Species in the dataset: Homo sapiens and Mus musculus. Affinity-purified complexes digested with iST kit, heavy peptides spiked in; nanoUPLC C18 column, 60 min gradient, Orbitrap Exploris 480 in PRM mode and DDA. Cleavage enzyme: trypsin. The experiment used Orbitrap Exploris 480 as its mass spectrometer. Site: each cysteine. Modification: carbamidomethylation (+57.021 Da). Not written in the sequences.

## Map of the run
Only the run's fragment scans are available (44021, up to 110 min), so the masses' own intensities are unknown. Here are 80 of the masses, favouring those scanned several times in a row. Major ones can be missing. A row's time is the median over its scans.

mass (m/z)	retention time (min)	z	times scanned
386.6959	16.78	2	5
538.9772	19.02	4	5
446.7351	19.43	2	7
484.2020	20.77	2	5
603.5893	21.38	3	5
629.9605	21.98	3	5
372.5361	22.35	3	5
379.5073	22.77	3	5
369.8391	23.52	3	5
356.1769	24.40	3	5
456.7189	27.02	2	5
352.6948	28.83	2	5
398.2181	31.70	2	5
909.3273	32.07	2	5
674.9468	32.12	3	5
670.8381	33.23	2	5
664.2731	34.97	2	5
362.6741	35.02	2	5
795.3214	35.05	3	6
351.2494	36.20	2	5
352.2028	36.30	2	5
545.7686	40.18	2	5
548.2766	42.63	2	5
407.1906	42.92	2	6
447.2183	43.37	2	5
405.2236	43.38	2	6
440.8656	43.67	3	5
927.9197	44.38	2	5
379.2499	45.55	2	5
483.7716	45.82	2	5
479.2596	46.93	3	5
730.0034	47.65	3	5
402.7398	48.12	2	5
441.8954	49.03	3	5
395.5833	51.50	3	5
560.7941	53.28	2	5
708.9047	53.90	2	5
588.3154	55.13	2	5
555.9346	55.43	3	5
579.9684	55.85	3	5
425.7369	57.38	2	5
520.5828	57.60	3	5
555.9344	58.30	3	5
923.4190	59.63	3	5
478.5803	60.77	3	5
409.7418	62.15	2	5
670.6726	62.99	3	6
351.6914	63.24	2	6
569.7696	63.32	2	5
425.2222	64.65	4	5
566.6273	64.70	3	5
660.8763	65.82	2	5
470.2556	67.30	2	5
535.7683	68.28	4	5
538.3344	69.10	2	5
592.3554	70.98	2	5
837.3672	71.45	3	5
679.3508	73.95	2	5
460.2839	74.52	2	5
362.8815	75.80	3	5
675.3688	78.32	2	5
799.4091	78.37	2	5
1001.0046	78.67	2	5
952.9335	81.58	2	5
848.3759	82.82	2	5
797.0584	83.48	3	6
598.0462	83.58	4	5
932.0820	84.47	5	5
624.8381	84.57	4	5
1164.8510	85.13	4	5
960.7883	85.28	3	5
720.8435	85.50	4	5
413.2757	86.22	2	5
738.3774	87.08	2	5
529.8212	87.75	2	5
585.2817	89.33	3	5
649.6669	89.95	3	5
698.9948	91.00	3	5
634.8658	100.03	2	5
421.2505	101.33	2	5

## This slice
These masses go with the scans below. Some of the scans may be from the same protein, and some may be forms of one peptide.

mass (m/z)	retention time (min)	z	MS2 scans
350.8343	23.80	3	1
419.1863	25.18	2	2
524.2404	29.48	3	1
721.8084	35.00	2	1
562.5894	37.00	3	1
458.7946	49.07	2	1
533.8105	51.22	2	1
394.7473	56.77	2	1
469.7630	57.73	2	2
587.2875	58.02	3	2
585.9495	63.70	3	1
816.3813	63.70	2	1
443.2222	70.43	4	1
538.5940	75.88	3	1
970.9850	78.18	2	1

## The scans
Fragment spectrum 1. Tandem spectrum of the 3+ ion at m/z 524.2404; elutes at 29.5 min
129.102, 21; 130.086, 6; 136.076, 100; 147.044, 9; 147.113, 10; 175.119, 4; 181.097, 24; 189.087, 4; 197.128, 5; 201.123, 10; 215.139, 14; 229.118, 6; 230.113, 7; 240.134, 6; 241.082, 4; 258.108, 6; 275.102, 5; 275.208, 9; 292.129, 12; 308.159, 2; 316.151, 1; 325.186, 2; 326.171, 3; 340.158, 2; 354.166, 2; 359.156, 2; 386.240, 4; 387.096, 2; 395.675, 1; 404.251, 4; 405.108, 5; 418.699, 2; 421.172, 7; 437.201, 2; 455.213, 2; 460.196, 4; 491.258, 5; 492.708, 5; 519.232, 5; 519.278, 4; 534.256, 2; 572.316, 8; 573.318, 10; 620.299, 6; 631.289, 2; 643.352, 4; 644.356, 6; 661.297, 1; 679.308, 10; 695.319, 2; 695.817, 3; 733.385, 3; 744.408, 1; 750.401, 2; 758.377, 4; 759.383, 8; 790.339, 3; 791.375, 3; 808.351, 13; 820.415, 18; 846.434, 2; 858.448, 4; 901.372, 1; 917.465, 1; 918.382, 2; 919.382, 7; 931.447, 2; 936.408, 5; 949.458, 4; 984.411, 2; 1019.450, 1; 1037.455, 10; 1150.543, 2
Proposed peptides:
#1 YQELTQECDEKK | very strong, 99%
From: Intraflagellar transport protein 81 homolog (IFT81, Q8WYA0)
What each peak is: 136.076: immonium Y; 129.102: y1-H2O; 215.139: LT internal; 808.351: y6; 292.129: b2; 1037.455: y8; 147.113: y1; 679.308: y5; 275.208: y2; 230.113: TQ internal; 919.382: y7-NH3; 421.172: b3; 130.086: y1-NH3; 258.108: QE internal; 519.232: y8^2; 936.408: y7; 197.128: LT-H2O internal; 275.102: b2-NH3; 405.108: ECD internal; 460.196: y7-NH3^2; 404.251: y3; 519.278: y4; 386.240: y3-H2O; 790.339: y6-H2O; 695.817: y11-NH3^2; 387.096: ECD-H2O internal; 631.289: y10-H2O^2; 1150.543: y9; 534.256: b4; 695.319: y11-H2O^2; 340.158: y5^2; 359.156: TQE internal; 661.297: y5-H2O; 395.675: y6-H2O^2; 1019.450: y8-H2O

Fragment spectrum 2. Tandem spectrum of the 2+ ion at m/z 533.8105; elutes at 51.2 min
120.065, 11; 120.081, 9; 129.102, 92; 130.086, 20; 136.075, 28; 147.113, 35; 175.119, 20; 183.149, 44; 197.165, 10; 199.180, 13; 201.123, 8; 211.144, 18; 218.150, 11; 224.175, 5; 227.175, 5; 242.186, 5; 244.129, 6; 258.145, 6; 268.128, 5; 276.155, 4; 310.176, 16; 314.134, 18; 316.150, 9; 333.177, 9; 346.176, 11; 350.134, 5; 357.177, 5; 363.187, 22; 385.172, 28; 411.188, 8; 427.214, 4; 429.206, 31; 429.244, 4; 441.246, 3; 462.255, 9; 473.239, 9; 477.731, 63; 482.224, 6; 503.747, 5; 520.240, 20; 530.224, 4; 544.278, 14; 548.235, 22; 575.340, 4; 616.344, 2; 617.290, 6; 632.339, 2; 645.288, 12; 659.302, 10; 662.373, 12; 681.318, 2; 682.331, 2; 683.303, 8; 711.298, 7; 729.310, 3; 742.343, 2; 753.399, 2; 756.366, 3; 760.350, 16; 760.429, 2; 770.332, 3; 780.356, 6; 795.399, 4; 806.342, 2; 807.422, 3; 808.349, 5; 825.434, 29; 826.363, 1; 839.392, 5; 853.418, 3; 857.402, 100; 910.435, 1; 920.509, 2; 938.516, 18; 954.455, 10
Proposed peptides:
#1 KLYSLVSEK | very strong, 99%
From: Intraflagellar transport protein 81 homolog (IFT81, Q8WYA0)
What each peak is: 129.102: y1-H2O; 147.113: y1; 825.434: y7; 136.075: immonium Y; 363.187: y3; 130.086: y1-NH3; 938.516: y8; 662.373: y6; 462.255: y4; 316.150: VSE internal; 258.145: y2-H2O; 224.175: b2-H2O; 242.186: b2; 276.155: y2; 575.340: y5; 807.422: y7-H2O; 920.509: b8

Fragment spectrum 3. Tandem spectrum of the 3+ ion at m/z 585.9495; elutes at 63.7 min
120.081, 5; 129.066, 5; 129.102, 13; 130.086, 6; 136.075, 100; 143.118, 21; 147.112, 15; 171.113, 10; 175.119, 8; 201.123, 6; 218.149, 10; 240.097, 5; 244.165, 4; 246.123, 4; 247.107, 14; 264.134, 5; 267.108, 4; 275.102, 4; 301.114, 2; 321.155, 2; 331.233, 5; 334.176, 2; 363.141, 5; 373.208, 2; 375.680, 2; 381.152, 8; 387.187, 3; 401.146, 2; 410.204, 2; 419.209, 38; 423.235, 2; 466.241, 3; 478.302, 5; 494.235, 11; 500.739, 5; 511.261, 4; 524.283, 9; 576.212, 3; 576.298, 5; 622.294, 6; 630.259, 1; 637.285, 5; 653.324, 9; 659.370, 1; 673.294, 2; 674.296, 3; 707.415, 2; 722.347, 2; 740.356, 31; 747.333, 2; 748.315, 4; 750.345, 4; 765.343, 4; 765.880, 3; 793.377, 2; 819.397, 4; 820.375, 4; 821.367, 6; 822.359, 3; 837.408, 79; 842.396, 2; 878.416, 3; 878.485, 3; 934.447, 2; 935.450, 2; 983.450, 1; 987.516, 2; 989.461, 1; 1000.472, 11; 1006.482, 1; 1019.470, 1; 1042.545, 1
Proposed peptides:
#1 HENIQQQLQTMEEK | strong, 90%
From: Intraflagellar transport protein 81 homolog (IFT81, Q8WYA0)
What each peak is: 147.112: y1; 129.102: y1-H2O; 494.235: b4; 381.152: b3; 130.086: y1-NH3; 622.294: b5; 363.141: b3-H2O; 637.285: y5; 267.108: b2; 748.315: y6-NH3; 750.345: b6; 765.343: y6; 878.416: b7; 466.241: a4; 387.187: y3-H2O; 375.680: b6^2; 747.333: y6-H2O; 1006.482: y8; 989.461: y8-NH3

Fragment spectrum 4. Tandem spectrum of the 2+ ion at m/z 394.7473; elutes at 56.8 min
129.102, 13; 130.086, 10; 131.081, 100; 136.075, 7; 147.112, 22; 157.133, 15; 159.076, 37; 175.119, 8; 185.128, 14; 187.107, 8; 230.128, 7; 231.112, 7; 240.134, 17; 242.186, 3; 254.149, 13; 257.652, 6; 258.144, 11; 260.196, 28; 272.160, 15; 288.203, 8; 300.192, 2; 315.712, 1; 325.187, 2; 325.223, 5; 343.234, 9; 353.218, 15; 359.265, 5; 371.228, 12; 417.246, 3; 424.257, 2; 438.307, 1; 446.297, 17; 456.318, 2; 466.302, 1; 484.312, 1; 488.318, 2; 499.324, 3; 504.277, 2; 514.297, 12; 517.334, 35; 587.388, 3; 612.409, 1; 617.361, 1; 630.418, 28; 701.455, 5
Proposed peptides:
#1 SALASVIK | very strong, 99%
From: Intraflagellar transport protein 81 homolog (IFT81, Q8WYA0)
What each peak is: 131.081: a2; 159.076: b2; 517.334: y5; 260.196: y2; 630.418: y6; 147.112: y1; 446.297: y4; 240.134: ASV-H2O internal; 157.133: AL-CO internal; 272.160: b3; 185.128: AL internal; 129.102: y1-H2O; 254.149: b3-H2O; 371.228: LASV internal; 258.144: ASV internal; 130.086: y1-NH3; 187.107: SV internal; 359.265: y3; 701.455: y7; 242.186: y2-H2O; 499.324: y5-H2O; 300.192: SVI internal; 325.187: b4-H2O; 315.712: y6^2; 612.409: y6-H2O

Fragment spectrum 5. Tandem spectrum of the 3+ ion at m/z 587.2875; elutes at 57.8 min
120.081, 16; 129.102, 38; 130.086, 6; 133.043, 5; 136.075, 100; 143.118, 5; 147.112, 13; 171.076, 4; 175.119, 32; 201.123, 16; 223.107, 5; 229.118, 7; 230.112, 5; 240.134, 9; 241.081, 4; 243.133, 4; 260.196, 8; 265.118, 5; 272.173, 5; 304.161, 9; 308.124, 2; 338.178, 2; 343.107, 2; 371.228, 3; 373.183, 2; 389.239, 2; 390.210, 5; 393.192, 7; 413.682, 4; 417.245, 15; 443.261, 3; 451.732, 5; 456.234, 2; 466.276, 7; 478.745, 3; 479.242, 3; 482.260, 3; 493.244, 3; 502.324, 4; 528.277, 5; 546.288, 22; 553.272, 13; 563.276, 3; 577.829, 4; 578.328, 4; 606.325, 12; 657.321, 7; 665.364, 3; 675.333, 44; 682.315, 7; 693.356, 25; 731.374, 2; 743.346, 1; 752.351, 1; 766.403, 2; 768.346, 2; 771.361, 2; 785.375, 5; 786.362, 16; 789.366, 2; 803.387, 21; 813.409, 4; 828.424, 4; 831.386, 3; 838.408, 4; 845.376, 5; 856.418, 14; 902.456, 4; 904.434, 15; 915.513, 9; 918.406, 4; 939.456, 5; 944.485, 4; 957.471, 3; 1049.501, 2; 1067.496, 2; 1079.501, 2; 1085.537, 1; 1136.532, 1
Proposed peptides:
#1 KGISGYSYTQEELER | very strong, 99%
From: Intraflagellar transport protein 81 homolog (IFT81, Q8WYA0)
What each peak is: 136.075: immonium Y; 675.333: y5; 175.119: y1; 693.356: b7; 546.288: y4; 803.387: y6; 786.362: y6-NH3; 201.123: IS internal; 417.245: y3; 904.434: y7; 856.418: b8; 606.325: b6; 304.161: y2; 393.192: y6-H2O^2; 657.321: y5-H2O; 230.112: TQ internal; 939.456: b9-H2O; 265.118: YT internal; 785.375: y6-H2O; 528.277: y4-H2O; 578.328: a6; 838.408: b8-H2O; 243.133: EL internal; 828.424: a8; 443.261: b5; 957.471: b9; 479.242: b9^2; 665.364: a7; 1067.496: y8; 338.178: b7-H2O^2; 308.124: SGY internal
Probably mixed in: FAQHGTFEYEYSQR (3+), giving 390.210: y3; 553.272: y4; 682.315: y5; 789.366: b7; 845.376: y6; 918.406: b8

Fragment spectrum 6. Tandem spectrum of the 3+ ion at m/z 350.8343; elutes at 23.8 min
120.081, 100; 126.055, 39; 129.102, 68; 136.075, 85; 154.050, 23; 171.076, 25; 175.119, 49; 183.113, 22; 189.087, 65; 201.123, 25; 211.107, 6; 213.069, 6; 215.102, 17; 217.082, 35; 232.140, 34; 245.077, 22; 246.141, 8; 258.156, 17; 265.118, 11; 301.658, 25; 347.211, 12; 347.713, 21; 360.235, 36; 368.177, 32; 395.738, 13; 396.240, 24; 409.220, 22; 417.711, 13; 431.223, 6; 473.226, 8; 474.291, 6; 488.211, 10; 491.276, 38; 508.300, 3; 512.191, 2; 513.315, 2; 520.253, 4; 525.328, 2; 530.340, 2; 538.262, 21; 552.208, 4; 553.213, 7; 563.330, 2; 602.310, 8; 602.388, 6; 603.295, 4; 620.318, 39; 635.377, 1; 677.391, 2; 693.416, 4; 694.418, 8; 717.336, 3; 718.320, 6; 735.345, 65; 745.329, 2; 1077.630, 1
Proposed peptides:
#1 SEVDEMKGR | very strong, 99%
From: Intraflagellar transport protein 81 homolog (IFT81, Q8WYA0)
What each peak is: 735.345: y6; 189.087: a2; 175.119: y1; 620.318: y5; 491.276: y4; 360.235: y3; 217.082: b2; 232.140: y2; 368.177: y6^2; 301.658: y5-H2O^2; 245.077: DE internal; 215.102: VD internal; 417.711: y7^2; 473.226: y8-H2O^2; 246.141: y4^2; 602.310: y5-H2O; 718.320: y6-NH3; 603.295: y5-NH3; 717.336: y6-H2O

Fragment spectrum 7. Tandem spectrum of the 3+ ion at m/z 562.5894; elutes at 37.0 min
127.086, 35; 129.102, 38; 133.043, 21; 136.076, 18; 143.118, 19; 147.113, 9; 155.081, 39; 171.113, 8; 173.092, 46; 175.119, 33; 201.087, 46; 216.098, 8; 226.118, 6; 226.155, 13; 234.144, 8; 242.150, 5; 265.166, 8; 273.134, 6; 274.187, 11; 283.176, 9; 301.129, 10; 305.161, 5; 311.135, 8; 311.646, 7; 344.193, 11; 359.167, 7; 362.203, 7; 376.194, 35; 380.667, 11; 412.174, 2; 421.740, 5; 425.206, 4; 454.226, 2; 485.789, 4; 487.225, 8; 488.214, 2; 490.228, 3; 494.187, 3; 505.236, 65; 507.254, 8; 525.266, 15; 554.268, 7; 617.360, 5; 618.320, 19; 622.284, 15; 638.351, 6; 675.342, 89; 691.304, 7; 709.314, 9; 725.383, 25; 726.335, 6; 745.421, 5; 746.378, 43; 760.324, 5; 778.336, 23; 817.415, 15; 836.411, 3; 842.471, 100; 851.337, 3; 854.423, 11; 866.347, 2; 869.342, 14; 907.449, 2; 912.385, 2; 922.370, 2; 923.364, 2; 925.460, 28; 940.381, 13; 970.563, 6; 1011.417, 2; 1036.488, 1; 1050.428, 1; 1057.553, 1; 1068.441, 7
Proposed peptides:
#1 KSQYDSCAAGLESNR | very strong, 99%
From: Intraflagellar transport protein 81 homolog (IFT81, Q8WYA0)
What each peak is: 675.342: y6; 505.236: y4; 746.378: y7; 376.194: y3; 175.119: y1; 133.043: immonium C(cam); 618.320: y5; 143.118: GL-CO internal; 136.076: immonium Y; 622.284: b5; 817.415: y8; 869.342: b7; 940.381: b8; 344.193: b3; 709.314: b6; 216.098: SQ internal; 487.225: y4-H2O; 171.113: GL internal; 507.254: b4; 1068.441: b10; 311.646: b5^2; 691.304: b6-H2O; 359.167: y3-NH3; 242.150: AGL internal; 490.228: b4-NH3; 494.187: SQYD internal; 851.337: b7-H2O; 912.385: a8; 923.364: b8-NH3; 488.214: y4-NH3; 922.370: b8-H2O; 1011.417: b9; 1050.428: b10-H2O
Probably mixed in: AEAESLYQSK (2+), giving 147.113: y1; 201.087: b2; 234.144: y2; 362.203: y3; 525.266: y4; 638.351: y5; 725.383: y6; 854.423: y7; 925.460: y8

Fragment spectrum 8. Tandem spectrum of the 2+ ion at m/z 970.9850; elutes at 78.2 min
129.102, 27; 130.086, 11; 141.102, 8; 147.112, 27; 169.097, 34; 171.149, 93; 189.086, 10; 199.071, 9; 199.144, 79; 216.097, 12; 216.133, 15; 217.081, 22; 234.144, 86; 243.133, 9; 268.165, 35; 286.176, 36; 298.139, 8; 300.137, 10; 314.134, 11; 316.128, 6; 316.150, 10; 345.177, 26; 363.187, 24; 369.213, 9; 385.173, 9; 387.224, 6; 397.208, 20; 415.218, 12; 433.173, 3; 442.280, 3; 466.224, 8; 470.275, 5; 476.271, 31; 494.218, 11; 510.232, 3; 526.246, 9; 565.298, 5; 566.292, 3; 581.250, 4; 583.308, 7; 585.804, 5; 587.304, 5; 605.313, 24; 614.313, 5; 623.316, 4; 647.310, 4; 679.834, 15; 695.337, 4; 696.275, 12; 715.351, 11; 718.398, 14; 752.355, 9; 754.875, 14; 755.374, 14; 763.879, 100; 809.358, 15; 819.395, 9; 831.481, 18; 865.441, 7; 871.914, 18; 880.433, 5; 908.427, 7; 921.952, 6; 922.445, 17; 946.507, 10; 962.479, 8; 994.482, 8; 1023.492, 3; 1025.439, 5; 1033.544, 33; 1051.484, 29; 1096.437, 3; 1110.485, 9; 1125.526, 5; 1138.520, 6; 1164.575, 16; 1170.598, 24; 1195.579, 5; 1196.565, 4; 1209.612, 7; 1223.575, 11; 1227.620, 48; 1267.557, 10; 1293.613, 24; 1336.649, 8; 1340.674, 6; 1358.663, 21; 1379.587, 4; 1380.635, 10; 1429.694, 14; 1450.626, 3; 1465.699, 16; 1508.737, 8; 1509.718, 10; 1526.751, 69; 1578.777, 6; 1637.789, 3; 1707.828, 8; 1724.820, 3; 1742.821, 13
Proposed peptides:
#1 VVSEPAMGHSDLLELESK | very strong, 99%
From: Intraflagellar transport protein 81 homolog (IFT81, Q8WYA0)
What each peak is: 763.879: y14^2; 171.149: a2; 234.144: y2; 199.144: b2; 1526.751: y14; 1227.620: y11; 286.176: b3; 268.165: b3-H2O; 169.097: PA internal; 1033.544: y9; 476.271: y4; 147.112: y1; 129.102: y1-H2O; 345.177: y3-H2O; 363.187: y3; 605.313: y5; 1170.598: y10; 217.081: SE internal; 1358.663: y12; 397.208: b4-H2O; 871.914: y16^2; 831.481: y7; 1465.699: b14; 216.133: y2-H2O; 679.834: y12^2; 755.374: y14-H2O^2 iso1; 754.875: y14-H2O^2; 718.398: y6; 1429.694: y13; 1742.821: y16; 415.218: b4; 314.134: SEP internal; 715.351: y13^2; 494.218: PAMGH internal; 130.086: y1-NH3; 1223.575: b12; 300.137: PAM internal; 1509.718: y14-NH3; 316.150: VSE internal; 946.507: y8; 189.086: SE-CO internal; 199.071: SE-H2O internal; 1110.485: b11; 385.173: SEPA internal; 243.133: LE internal; 819.395: y15-H2O^2; 298.139: EPA internal; 962.479: precursor-NH3^2; 1508.737: y14-H2O; 1336.649: b13; 1707.828: b16; 141.102: PA-CO internal; 583.308: b6; 908.427: b9; 1209.612: y11-H2O; 387.224: a4; 1578.777: b15; 1195.579: a12; 585.804: y10^2; 587.304: y5-H2O; 614.313: y11^2; 880.433: a9; 565.298: b6-H2O; 581.250: PAMGHS internal; 1724.820: y16-H2O; 1637.789: y15-H2O

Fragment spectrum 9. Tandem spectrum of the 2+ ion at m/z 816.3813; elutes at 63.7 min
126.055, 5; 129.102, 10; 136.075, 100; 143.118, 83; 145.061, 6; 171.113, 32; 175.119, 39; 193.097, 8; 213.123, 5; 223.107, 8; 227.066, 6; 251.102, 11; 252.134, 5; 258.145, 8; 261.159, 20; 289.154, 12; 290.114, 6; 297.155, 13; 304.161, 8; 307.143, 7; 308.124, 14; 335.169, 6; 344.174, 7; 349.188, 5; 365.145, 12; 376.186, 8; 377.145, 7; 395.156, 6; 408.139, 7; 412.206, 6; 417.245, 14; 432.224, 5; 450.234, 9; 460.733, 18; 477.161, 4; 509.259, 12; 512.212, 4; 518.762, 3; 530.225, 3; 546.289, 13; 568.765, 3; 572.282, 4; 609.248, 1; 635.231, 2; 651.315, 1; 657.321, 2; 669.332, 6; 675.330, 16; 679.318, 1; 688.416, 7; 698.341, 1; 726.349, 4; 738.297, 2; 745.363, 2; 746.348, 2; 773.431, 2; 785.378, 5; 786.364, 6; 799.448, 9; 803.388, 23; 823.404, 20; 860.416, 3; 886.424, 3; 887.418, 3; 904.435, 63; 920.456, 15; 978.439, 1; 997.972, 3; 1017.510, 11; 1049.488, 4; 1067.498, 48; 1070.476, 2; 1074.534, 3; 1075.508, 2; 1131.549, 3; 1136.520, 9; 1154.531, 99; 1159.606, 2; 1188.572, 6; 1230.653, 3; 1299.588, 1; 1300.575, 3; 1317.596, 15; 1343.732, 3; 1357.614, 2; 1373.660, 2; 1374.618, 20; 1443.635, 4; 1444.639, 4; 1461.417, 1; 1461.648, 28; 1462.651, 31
Against scan 5, the neutral mass is about 128.09 Da lighter. Recurring here: scan 5's y1, y2, y3, y4, y5, y6, y7 and y8.
Proposed peptides:
#1 GISGYSYTQEELER | very strong, 99%
From: Intraflagellar transport protein 81 homolog (IFT81, Q8WYA0)
What each peak is: 136.075: immonium Y; 1154.531: y9; 143.118: a2; 904.435: y7; 1067.498: y8; 175.119: y1; 171.113: b2; 1462.651: y12 iso1; 1461.648: y12; 803.388: y6; 1374.618: y11; 675.330: y5; 1317.596: y10; 417.245: y3; 308.124: SGY internal; 546.289: y4; 297.155: b4-H2O; 251.102: YS internal; 1136.520: y9-H2O; 304.161: y2; 258.145: b3; 223.107: YS-CO internal; 290.114: SGY-H2O internal; 786.364: y6-NH3; 145.061: SG internal; 395.156: SGYS internal; 785.378: y6-H2O; 1444.639: y12-H2O iso1; 1443.635: y12-H2O; 1049.488: y8-H2O; 568.765: y9-H2O^2; 886.424: y7-H2O; 1300.575: y10-NH3; 657.321: y5-H2O; 1299.588: y10-H2O

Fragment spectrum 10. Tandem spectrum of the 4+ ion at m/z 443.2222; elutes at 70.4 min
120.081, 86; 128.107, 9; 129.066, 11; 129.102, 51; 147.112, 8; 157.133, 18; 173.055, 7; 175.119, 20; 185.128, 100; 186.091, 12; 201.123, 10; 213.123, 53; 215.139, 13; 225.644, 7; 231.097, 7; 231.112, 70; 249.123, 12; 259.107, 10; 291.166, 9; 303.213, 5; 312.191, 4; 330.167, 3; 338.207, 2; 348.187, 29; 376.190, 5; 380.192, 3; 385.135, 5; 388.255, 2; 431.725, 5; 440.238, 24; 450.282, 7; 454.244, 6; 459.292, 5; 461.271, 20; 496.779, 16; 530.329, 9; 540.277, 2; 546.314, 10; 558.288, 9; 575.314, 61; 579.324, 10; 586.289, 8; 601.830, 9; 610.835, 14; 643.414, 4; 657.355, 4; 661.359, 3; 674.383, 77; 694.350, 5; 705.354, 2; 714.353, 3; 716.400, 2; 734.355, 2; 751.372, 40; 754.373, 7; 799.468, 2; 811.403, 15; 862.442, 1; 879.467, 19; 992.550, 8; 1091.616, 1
Proposed peptides:
#1 EFDGTEVLKGDEFKR | very strong, 99%
From: Intraflagellar transport protein 81 homolog (IFT81, Q8WYA0)
What each peak is: 120.081: immonium F; 751.372: y6; 440.238: y7^2; 175.119: y1; 879.467: y7; 496.779: y8^2; 610.835: y10^2; 249.123: a2; 546.314: y9^2; 259.107: b2-H2O; 579.324: y4; 601.830: y10-H2O^2; 992.550: y8; 450.282: y3; 225.644: y3^2; 431.725: y7-NH3^2; 303.213: y2; 694.350: y5; 376.190: y6^2; 661.359: y11^2; 330.167: TEV internal; 1091.616: y9; 862.442: y7-NH3

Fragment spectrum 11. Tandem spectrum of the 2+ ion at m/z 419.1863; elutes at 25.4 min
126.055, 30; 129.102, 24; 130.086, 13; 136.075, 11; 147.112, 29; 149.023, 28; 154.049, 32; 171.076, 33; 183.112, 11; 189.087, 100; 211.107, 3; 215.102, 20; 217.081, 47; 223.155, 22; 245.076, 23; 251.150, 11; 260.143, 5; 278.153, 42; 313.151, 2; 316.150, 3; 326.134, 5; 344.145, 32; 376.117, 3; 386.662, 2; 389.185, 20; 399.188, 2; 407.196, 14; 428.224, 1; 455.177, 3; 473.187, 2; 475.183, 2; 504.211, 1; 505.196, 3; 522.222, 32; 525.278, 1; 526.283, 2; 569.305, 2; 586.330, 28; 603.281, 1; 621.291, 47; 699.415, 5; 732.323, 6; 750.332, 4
Compared with scan 6, the neutral mass is about 213.12 Da lighter. Shared peaks include that scan's b2. Moved by the same mass: scan 6's y3 to 147.112 (y1 here), y4 to 278.153 (y2 here), y5 to 407.196 (y3 here), y6 to 522.222 (y4 here).
Proposed peptides:
#1 SEVDEMK | very strong, 99%
From: Intraflagellar transport protein 81 homolog (IFT81, Q8WYA0)
What each peak is: 189.087: a2; 217.081: b2; 621.291: y5; 278.153: y2; 522.222: y4; 344.145: EVD internal; 147.112: y1; 129.102: y1-H2O; 245.076: DE internal; 215.102: VD internal; 389.185: y3-H2O; 407.196: y3; 130.086: y1-NH3; 732.323: y6-H2O; 326.134: EVD-H2O internal; 260.143: y2-H2O; 750.332: y6; 316.150: b3; 376.117: DEM internal; 505.196: y4-NH3; 475.183: VDEM internal; 473.187: EVDE internal; 504.211: y4-H2O; 603.281: y5-H2O

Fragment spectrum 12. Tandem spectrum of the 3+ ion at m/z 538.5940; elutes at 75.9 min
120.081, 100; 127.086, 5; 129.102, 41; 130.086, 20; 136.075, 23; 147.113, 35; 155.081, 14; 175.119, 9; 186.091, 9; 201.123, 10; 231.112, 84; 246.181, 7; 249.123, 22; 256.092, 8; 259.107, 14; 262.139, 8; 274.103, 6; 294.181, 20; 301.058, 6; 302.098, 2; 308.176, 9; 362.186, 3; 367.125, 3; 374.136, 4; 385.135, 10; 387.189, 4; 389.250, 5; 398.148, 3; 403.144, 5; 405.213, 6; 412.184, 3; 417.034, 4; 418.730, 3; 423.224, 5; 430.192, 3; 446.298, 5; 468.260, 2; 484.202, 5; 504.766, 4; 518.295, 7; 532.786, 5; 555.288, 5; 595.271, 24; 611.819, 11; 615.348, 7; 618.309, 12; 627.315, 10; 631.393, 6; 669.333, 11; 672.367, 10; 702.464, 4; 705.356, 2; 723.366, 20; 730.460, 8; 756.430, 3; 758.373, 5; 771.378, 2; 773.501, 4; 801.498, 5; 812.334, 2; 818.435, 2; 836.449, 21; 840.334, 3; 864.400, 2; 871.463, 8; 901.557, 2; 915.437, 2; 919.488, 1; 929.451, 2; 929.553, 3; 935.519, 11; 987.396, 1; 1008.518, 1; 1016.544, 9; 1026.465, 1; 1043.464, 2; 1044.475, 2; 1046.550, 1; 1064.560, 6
Compared with scan 10, this peptide measures about 156.10 Da lighter. Moved by the same mass: that scan's y2 to 147.113 (y1 here), y3 to 294.181 (y2 here), y4 to 423.224 (y3 here), y6 to 595.271 (y5 here), y7 to 723.366 (y6 here).
Proposed peptides:
#1 EFDGTEVLKGDEFK | very strong, 99%
From: Intraflagellar transport protein 81 homolog (IFT81, Q8WYA0)
What each peak is: 120.081: immonium F; 129.102: y1-H2O; 147.113: y1; 595.271: y5; 249.123: a2; 836.449: y7; 130.086: y1-NH3; 294.181: y2; 723.366: y6; 259.107: b2-H2O; 935.519: y8; 611.819: y11^2; 669.333: y12^2; 256.092: DGT-H2O internal; 274.103: DGT internal; 405.213: y3-H2O; 1064.560: y9; 423.224: y3; 532.786: y9^2; 403.144: DGTE internal; 374.136: b3-H2O; 387.189: GTEV internal; 418.730: y7^2; 430.192: KGDE internal; 362.186: y6^2; 818.435: y7-H2O; 302.098: GDE internal; 468.260: y8^2; 705.356: y6-H2O; 1046.550: y9-H2O

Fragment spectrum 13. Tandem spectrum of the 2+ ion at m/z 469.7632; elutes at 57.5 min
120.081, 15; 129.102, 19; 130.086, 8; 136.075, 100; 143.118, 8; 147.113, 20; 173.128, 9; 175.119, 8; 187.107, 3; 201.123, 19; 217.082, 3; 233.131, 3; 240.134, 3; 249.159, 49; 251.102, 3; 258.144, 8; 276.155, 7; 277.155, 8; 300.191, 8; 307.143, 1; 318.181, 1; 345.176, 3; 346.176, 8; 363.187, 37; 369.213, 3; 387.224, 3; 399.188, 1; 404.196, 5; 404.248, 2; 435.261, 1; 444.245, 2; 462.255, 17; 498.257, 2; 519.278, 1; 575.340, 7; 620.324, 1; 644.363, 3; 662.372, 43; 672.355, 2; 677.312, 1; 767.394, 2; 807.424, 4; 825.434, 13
Against scan 2, the neutral mass is about 128.09 Da lighter. Recurring here: scan 2's y1, y2, y3, y4, y5, y6 and y7.
Proposed peptides:
#1 LYSLVSEK | very strong, 99%
From: Intraflagellar transport protein 81 homolog (IFT81, Q8WYA0)
What each peak is: 136.075: immonium Y; 249.159: a2; 662.372: y6; 363.187: y3; 147.113: y1; 129.102: y1-H2O; 201.123: SL internal; 462.255: y4; 825.434: y7; 173.128: SL-CO internal; 346.176: b3-H2O; 130.086: y1-NH3; 258.144: y2-H2O; 277.155: b2; 300.191: SLV internal; 276.155: y2; 575.340: y5; 807.424: y7-H2O; 187.107: VS internal; 251.102: YS internal; 217.082: SE internal; 644.363: y6-H2O; 387.224: SLVS internal; 345.176: y3-H2O; 444.245: y4-H2O

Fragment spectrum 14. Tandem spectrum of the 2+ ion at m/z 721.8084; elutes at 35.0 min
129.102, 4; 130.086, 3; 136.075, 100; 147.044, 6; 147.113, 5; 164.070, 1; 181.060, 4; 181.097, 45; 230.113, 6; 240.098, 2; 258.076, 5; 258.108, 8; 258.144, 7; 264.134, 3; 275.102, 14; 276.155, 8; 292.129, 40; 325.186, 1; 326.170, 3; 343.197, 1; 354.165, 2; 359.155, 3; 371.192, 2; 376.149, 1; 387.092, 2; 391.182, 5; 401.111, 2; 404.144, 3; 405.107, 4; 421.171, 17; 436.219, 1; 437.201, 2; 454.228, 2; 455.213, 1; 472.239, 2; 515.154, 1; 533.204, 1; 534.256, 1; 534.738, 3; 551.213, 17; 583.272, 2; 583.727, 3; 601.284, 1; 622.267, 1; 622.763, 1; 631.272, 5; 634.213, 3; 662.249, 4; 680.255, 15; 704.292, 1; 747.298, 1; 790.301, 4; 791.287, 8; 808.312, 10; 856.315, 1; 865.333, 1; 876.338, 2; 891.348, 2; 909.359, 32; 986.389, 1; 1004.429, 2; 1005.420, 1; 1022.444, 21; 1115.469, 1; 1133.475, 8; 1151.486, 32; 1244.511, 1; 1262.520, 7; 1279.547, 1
Relative to scan 1, the neutral mass is about 128.10 Da lighter. Recurring here: that scan's b2, b3, b4 and y1. Shifted by that mass: scan 1's y3 to 276.155 (y2 here), y4 to 391.182 (y3 here), y5 to 551.213 (y4 here), y6 to 680.255 (y5 here), y7 to 808.312 (y6 here).
Proposed peptides:
#1 YQELTQECDEK | very strong, 99%
From: Intraflagellar transport protein 81 homolog (IFT81, Q8WYA0)
What each peak is: 136.075: immonium Y; 292.129: b2; 909.359: y7; 1151.486: y9; 1022.444: y8; 421.171: b3; 551.213: y4; 680.255: y5; 275.102: b2-NH3; 808.312: y6; 276.155: y2; 1133.475: y9-H2O; 791.287: y6-NH3; 258.108: QE internal; 1262.520: y10-NH3; 258.144: y2-H2O; 230.113: TQ internal; 631.272: y10-H2O^2; 391.182: y3; 147.113: y1; 129.102: y1-H2O; 662.249: y5-H2O; 405.107: ECD internal; 790.301: y6-H2O; 404.144: b3-NH3; 359.155: TQE internal; 264.134: a2; 130.086: y1-NH3; 371.192: QEL internal; 240.098: QE-H2O internal; 891.348: y7-H2O; 1004.429: y8-H2O; 472.239: QELT internal; 534.256: b4; 533.204: y4-H2O; 1279.547: y10; 325.186: LTQ-H2O internal; 1005.420: y8-NH3; 343.197: LTQ internal

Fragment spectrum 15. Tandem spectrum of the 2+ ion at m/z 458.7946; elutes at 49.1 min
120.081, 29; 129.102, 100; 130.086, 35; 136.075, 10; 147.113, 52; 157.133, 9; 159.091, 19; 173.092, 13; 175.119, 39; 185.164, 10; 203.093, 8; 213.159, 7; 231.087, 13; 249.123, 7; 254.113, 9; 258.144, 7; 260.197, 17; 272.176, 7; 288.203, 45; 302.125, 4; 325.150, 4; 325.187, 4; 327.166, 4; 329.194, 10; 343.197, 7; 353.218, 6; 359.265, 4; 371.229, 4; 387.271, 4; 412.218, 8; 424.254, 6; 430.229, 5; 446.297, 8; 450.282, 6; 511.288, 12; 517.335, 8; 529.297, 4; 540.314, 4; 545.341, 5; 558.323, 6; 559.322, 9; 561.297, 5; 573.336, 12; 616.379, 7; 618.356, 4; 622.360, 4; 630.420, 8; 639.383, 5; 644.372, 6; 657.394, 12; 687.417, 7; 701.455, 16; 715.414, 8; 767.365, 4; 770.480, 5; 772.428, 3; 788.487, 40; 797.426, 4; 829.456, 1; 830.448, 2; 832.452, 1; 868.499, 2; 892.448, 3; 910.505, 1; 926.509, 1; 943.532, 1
Relative to scan 4, the neutral mass is about 128.09 Da heavier. Recurring here: scan 4's y1, y2, y3, y4, y5, y6 and y7.
Proposed peptides:
#1 KSALASVIK | very strong, 99%
From: Intraflagellar transport protein 81 homolog (IFT81, Q8WYA0)
What each peak is: 129.102: y1-H2O; 147.113: y1; 788.487: y8; 130.086: y1-NH3; 260.197: y2; 701.455: y7; 657.394: b7; 630.420: y6; 517.335: y5; 446.297: y4; 258.144: ASV internal; 343.197: SALA internal; 558.323: b6; 450.282: precursor-NH3^2; 770.480: b8; 639.383: b7-H2O; 540.314: b6-H2O; 359.265: y3; 371.229: LASV internal

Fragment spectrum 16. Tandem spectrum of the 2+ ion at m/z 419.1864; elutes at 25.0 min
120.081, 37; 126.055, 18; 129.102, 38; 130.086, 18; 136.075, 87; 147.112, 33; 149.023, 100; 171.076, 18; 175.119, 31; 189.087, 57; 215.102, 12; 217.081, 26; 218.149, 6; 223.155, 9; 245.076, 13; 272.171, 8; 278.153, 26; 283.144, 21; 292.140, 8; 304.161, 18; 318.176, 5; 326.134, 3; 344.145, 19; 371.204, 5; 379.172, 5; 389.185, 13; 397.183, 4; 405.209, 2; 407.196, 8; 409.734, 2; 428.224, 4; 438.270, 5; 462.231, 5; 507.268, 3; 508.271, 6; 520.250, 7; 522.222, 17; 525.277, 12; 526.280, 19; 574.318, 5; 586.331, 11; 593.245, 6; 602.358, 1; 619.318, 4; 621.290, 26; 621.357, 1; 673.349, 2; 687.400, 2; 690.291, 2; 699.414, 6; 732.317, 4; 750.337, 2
Same precursor as scan 11 and at about the same time. Shared peaks include scan 11's b2, y1, y2, y3, y4, y5 and y6.
Proposed peptides:
#1 SEVDEMK | very strong, 99%
From: Intraflagellar transport protein 81 homolog (IFT81, Q8WYA0)
What each peak is: 189.087: a2; 129.102: y1-H2O; 147.112: y1; 621.290: y5; 278.153: y2; 217.081: b2; 344.145: EVD internal; 130.086: y1-NH3; 522.222: y4; 389.185: y3-H2O; 407.196: y3; 732.317: y6-H2O; 326.134: EVD-H2O internal; 750.337: y6

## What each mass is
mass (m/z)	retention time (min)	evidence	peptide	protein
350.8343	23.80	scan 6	SEVDEMKGR	IFT81
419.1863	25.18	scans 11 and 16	SEVDEMK	IFT81
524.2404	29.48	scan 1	YQELTQECDEKK	IFT81
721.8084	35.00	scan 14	YQELTQECDEK	IFT81
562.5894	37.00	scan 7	KSQYDSCAAGLESNR	IFT81
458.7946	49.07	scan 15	KSALASVIK	IFT81
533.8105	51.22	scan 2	KLYSLVSEK	IFT81
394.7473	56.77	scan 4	SALASVIK	IFT81
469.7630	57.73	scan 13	LYSLVSEK	IFT81
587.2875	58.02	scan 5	KGISGYSYTQEELER	IFT81
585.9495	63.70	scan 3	HENIQQQLQTMEEK	IFT81
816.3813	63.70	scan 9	GISGYSYTQEELER	IFT81
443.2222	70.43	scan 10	EFDGTEVLKGDEFKR	IFT81
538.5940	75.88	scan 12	EFDGTEVLKGDEFK	IFT81
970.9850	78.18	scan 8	VVSEPAMGHSDLLELESK	IFT81

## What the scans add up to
- Scans 1, 2, 3, 4, 5, 6, 7, 8, 9, 10, 11, 12, 13, 14, 15 and 16: 15 peptides of Intraflagellar transport protein 81 homolog (IFT81, Q8WYA0). These scans cover residues 298-315, 385-399, 439-467, 473-481, 492-509 and 518-543 of its 676 residues.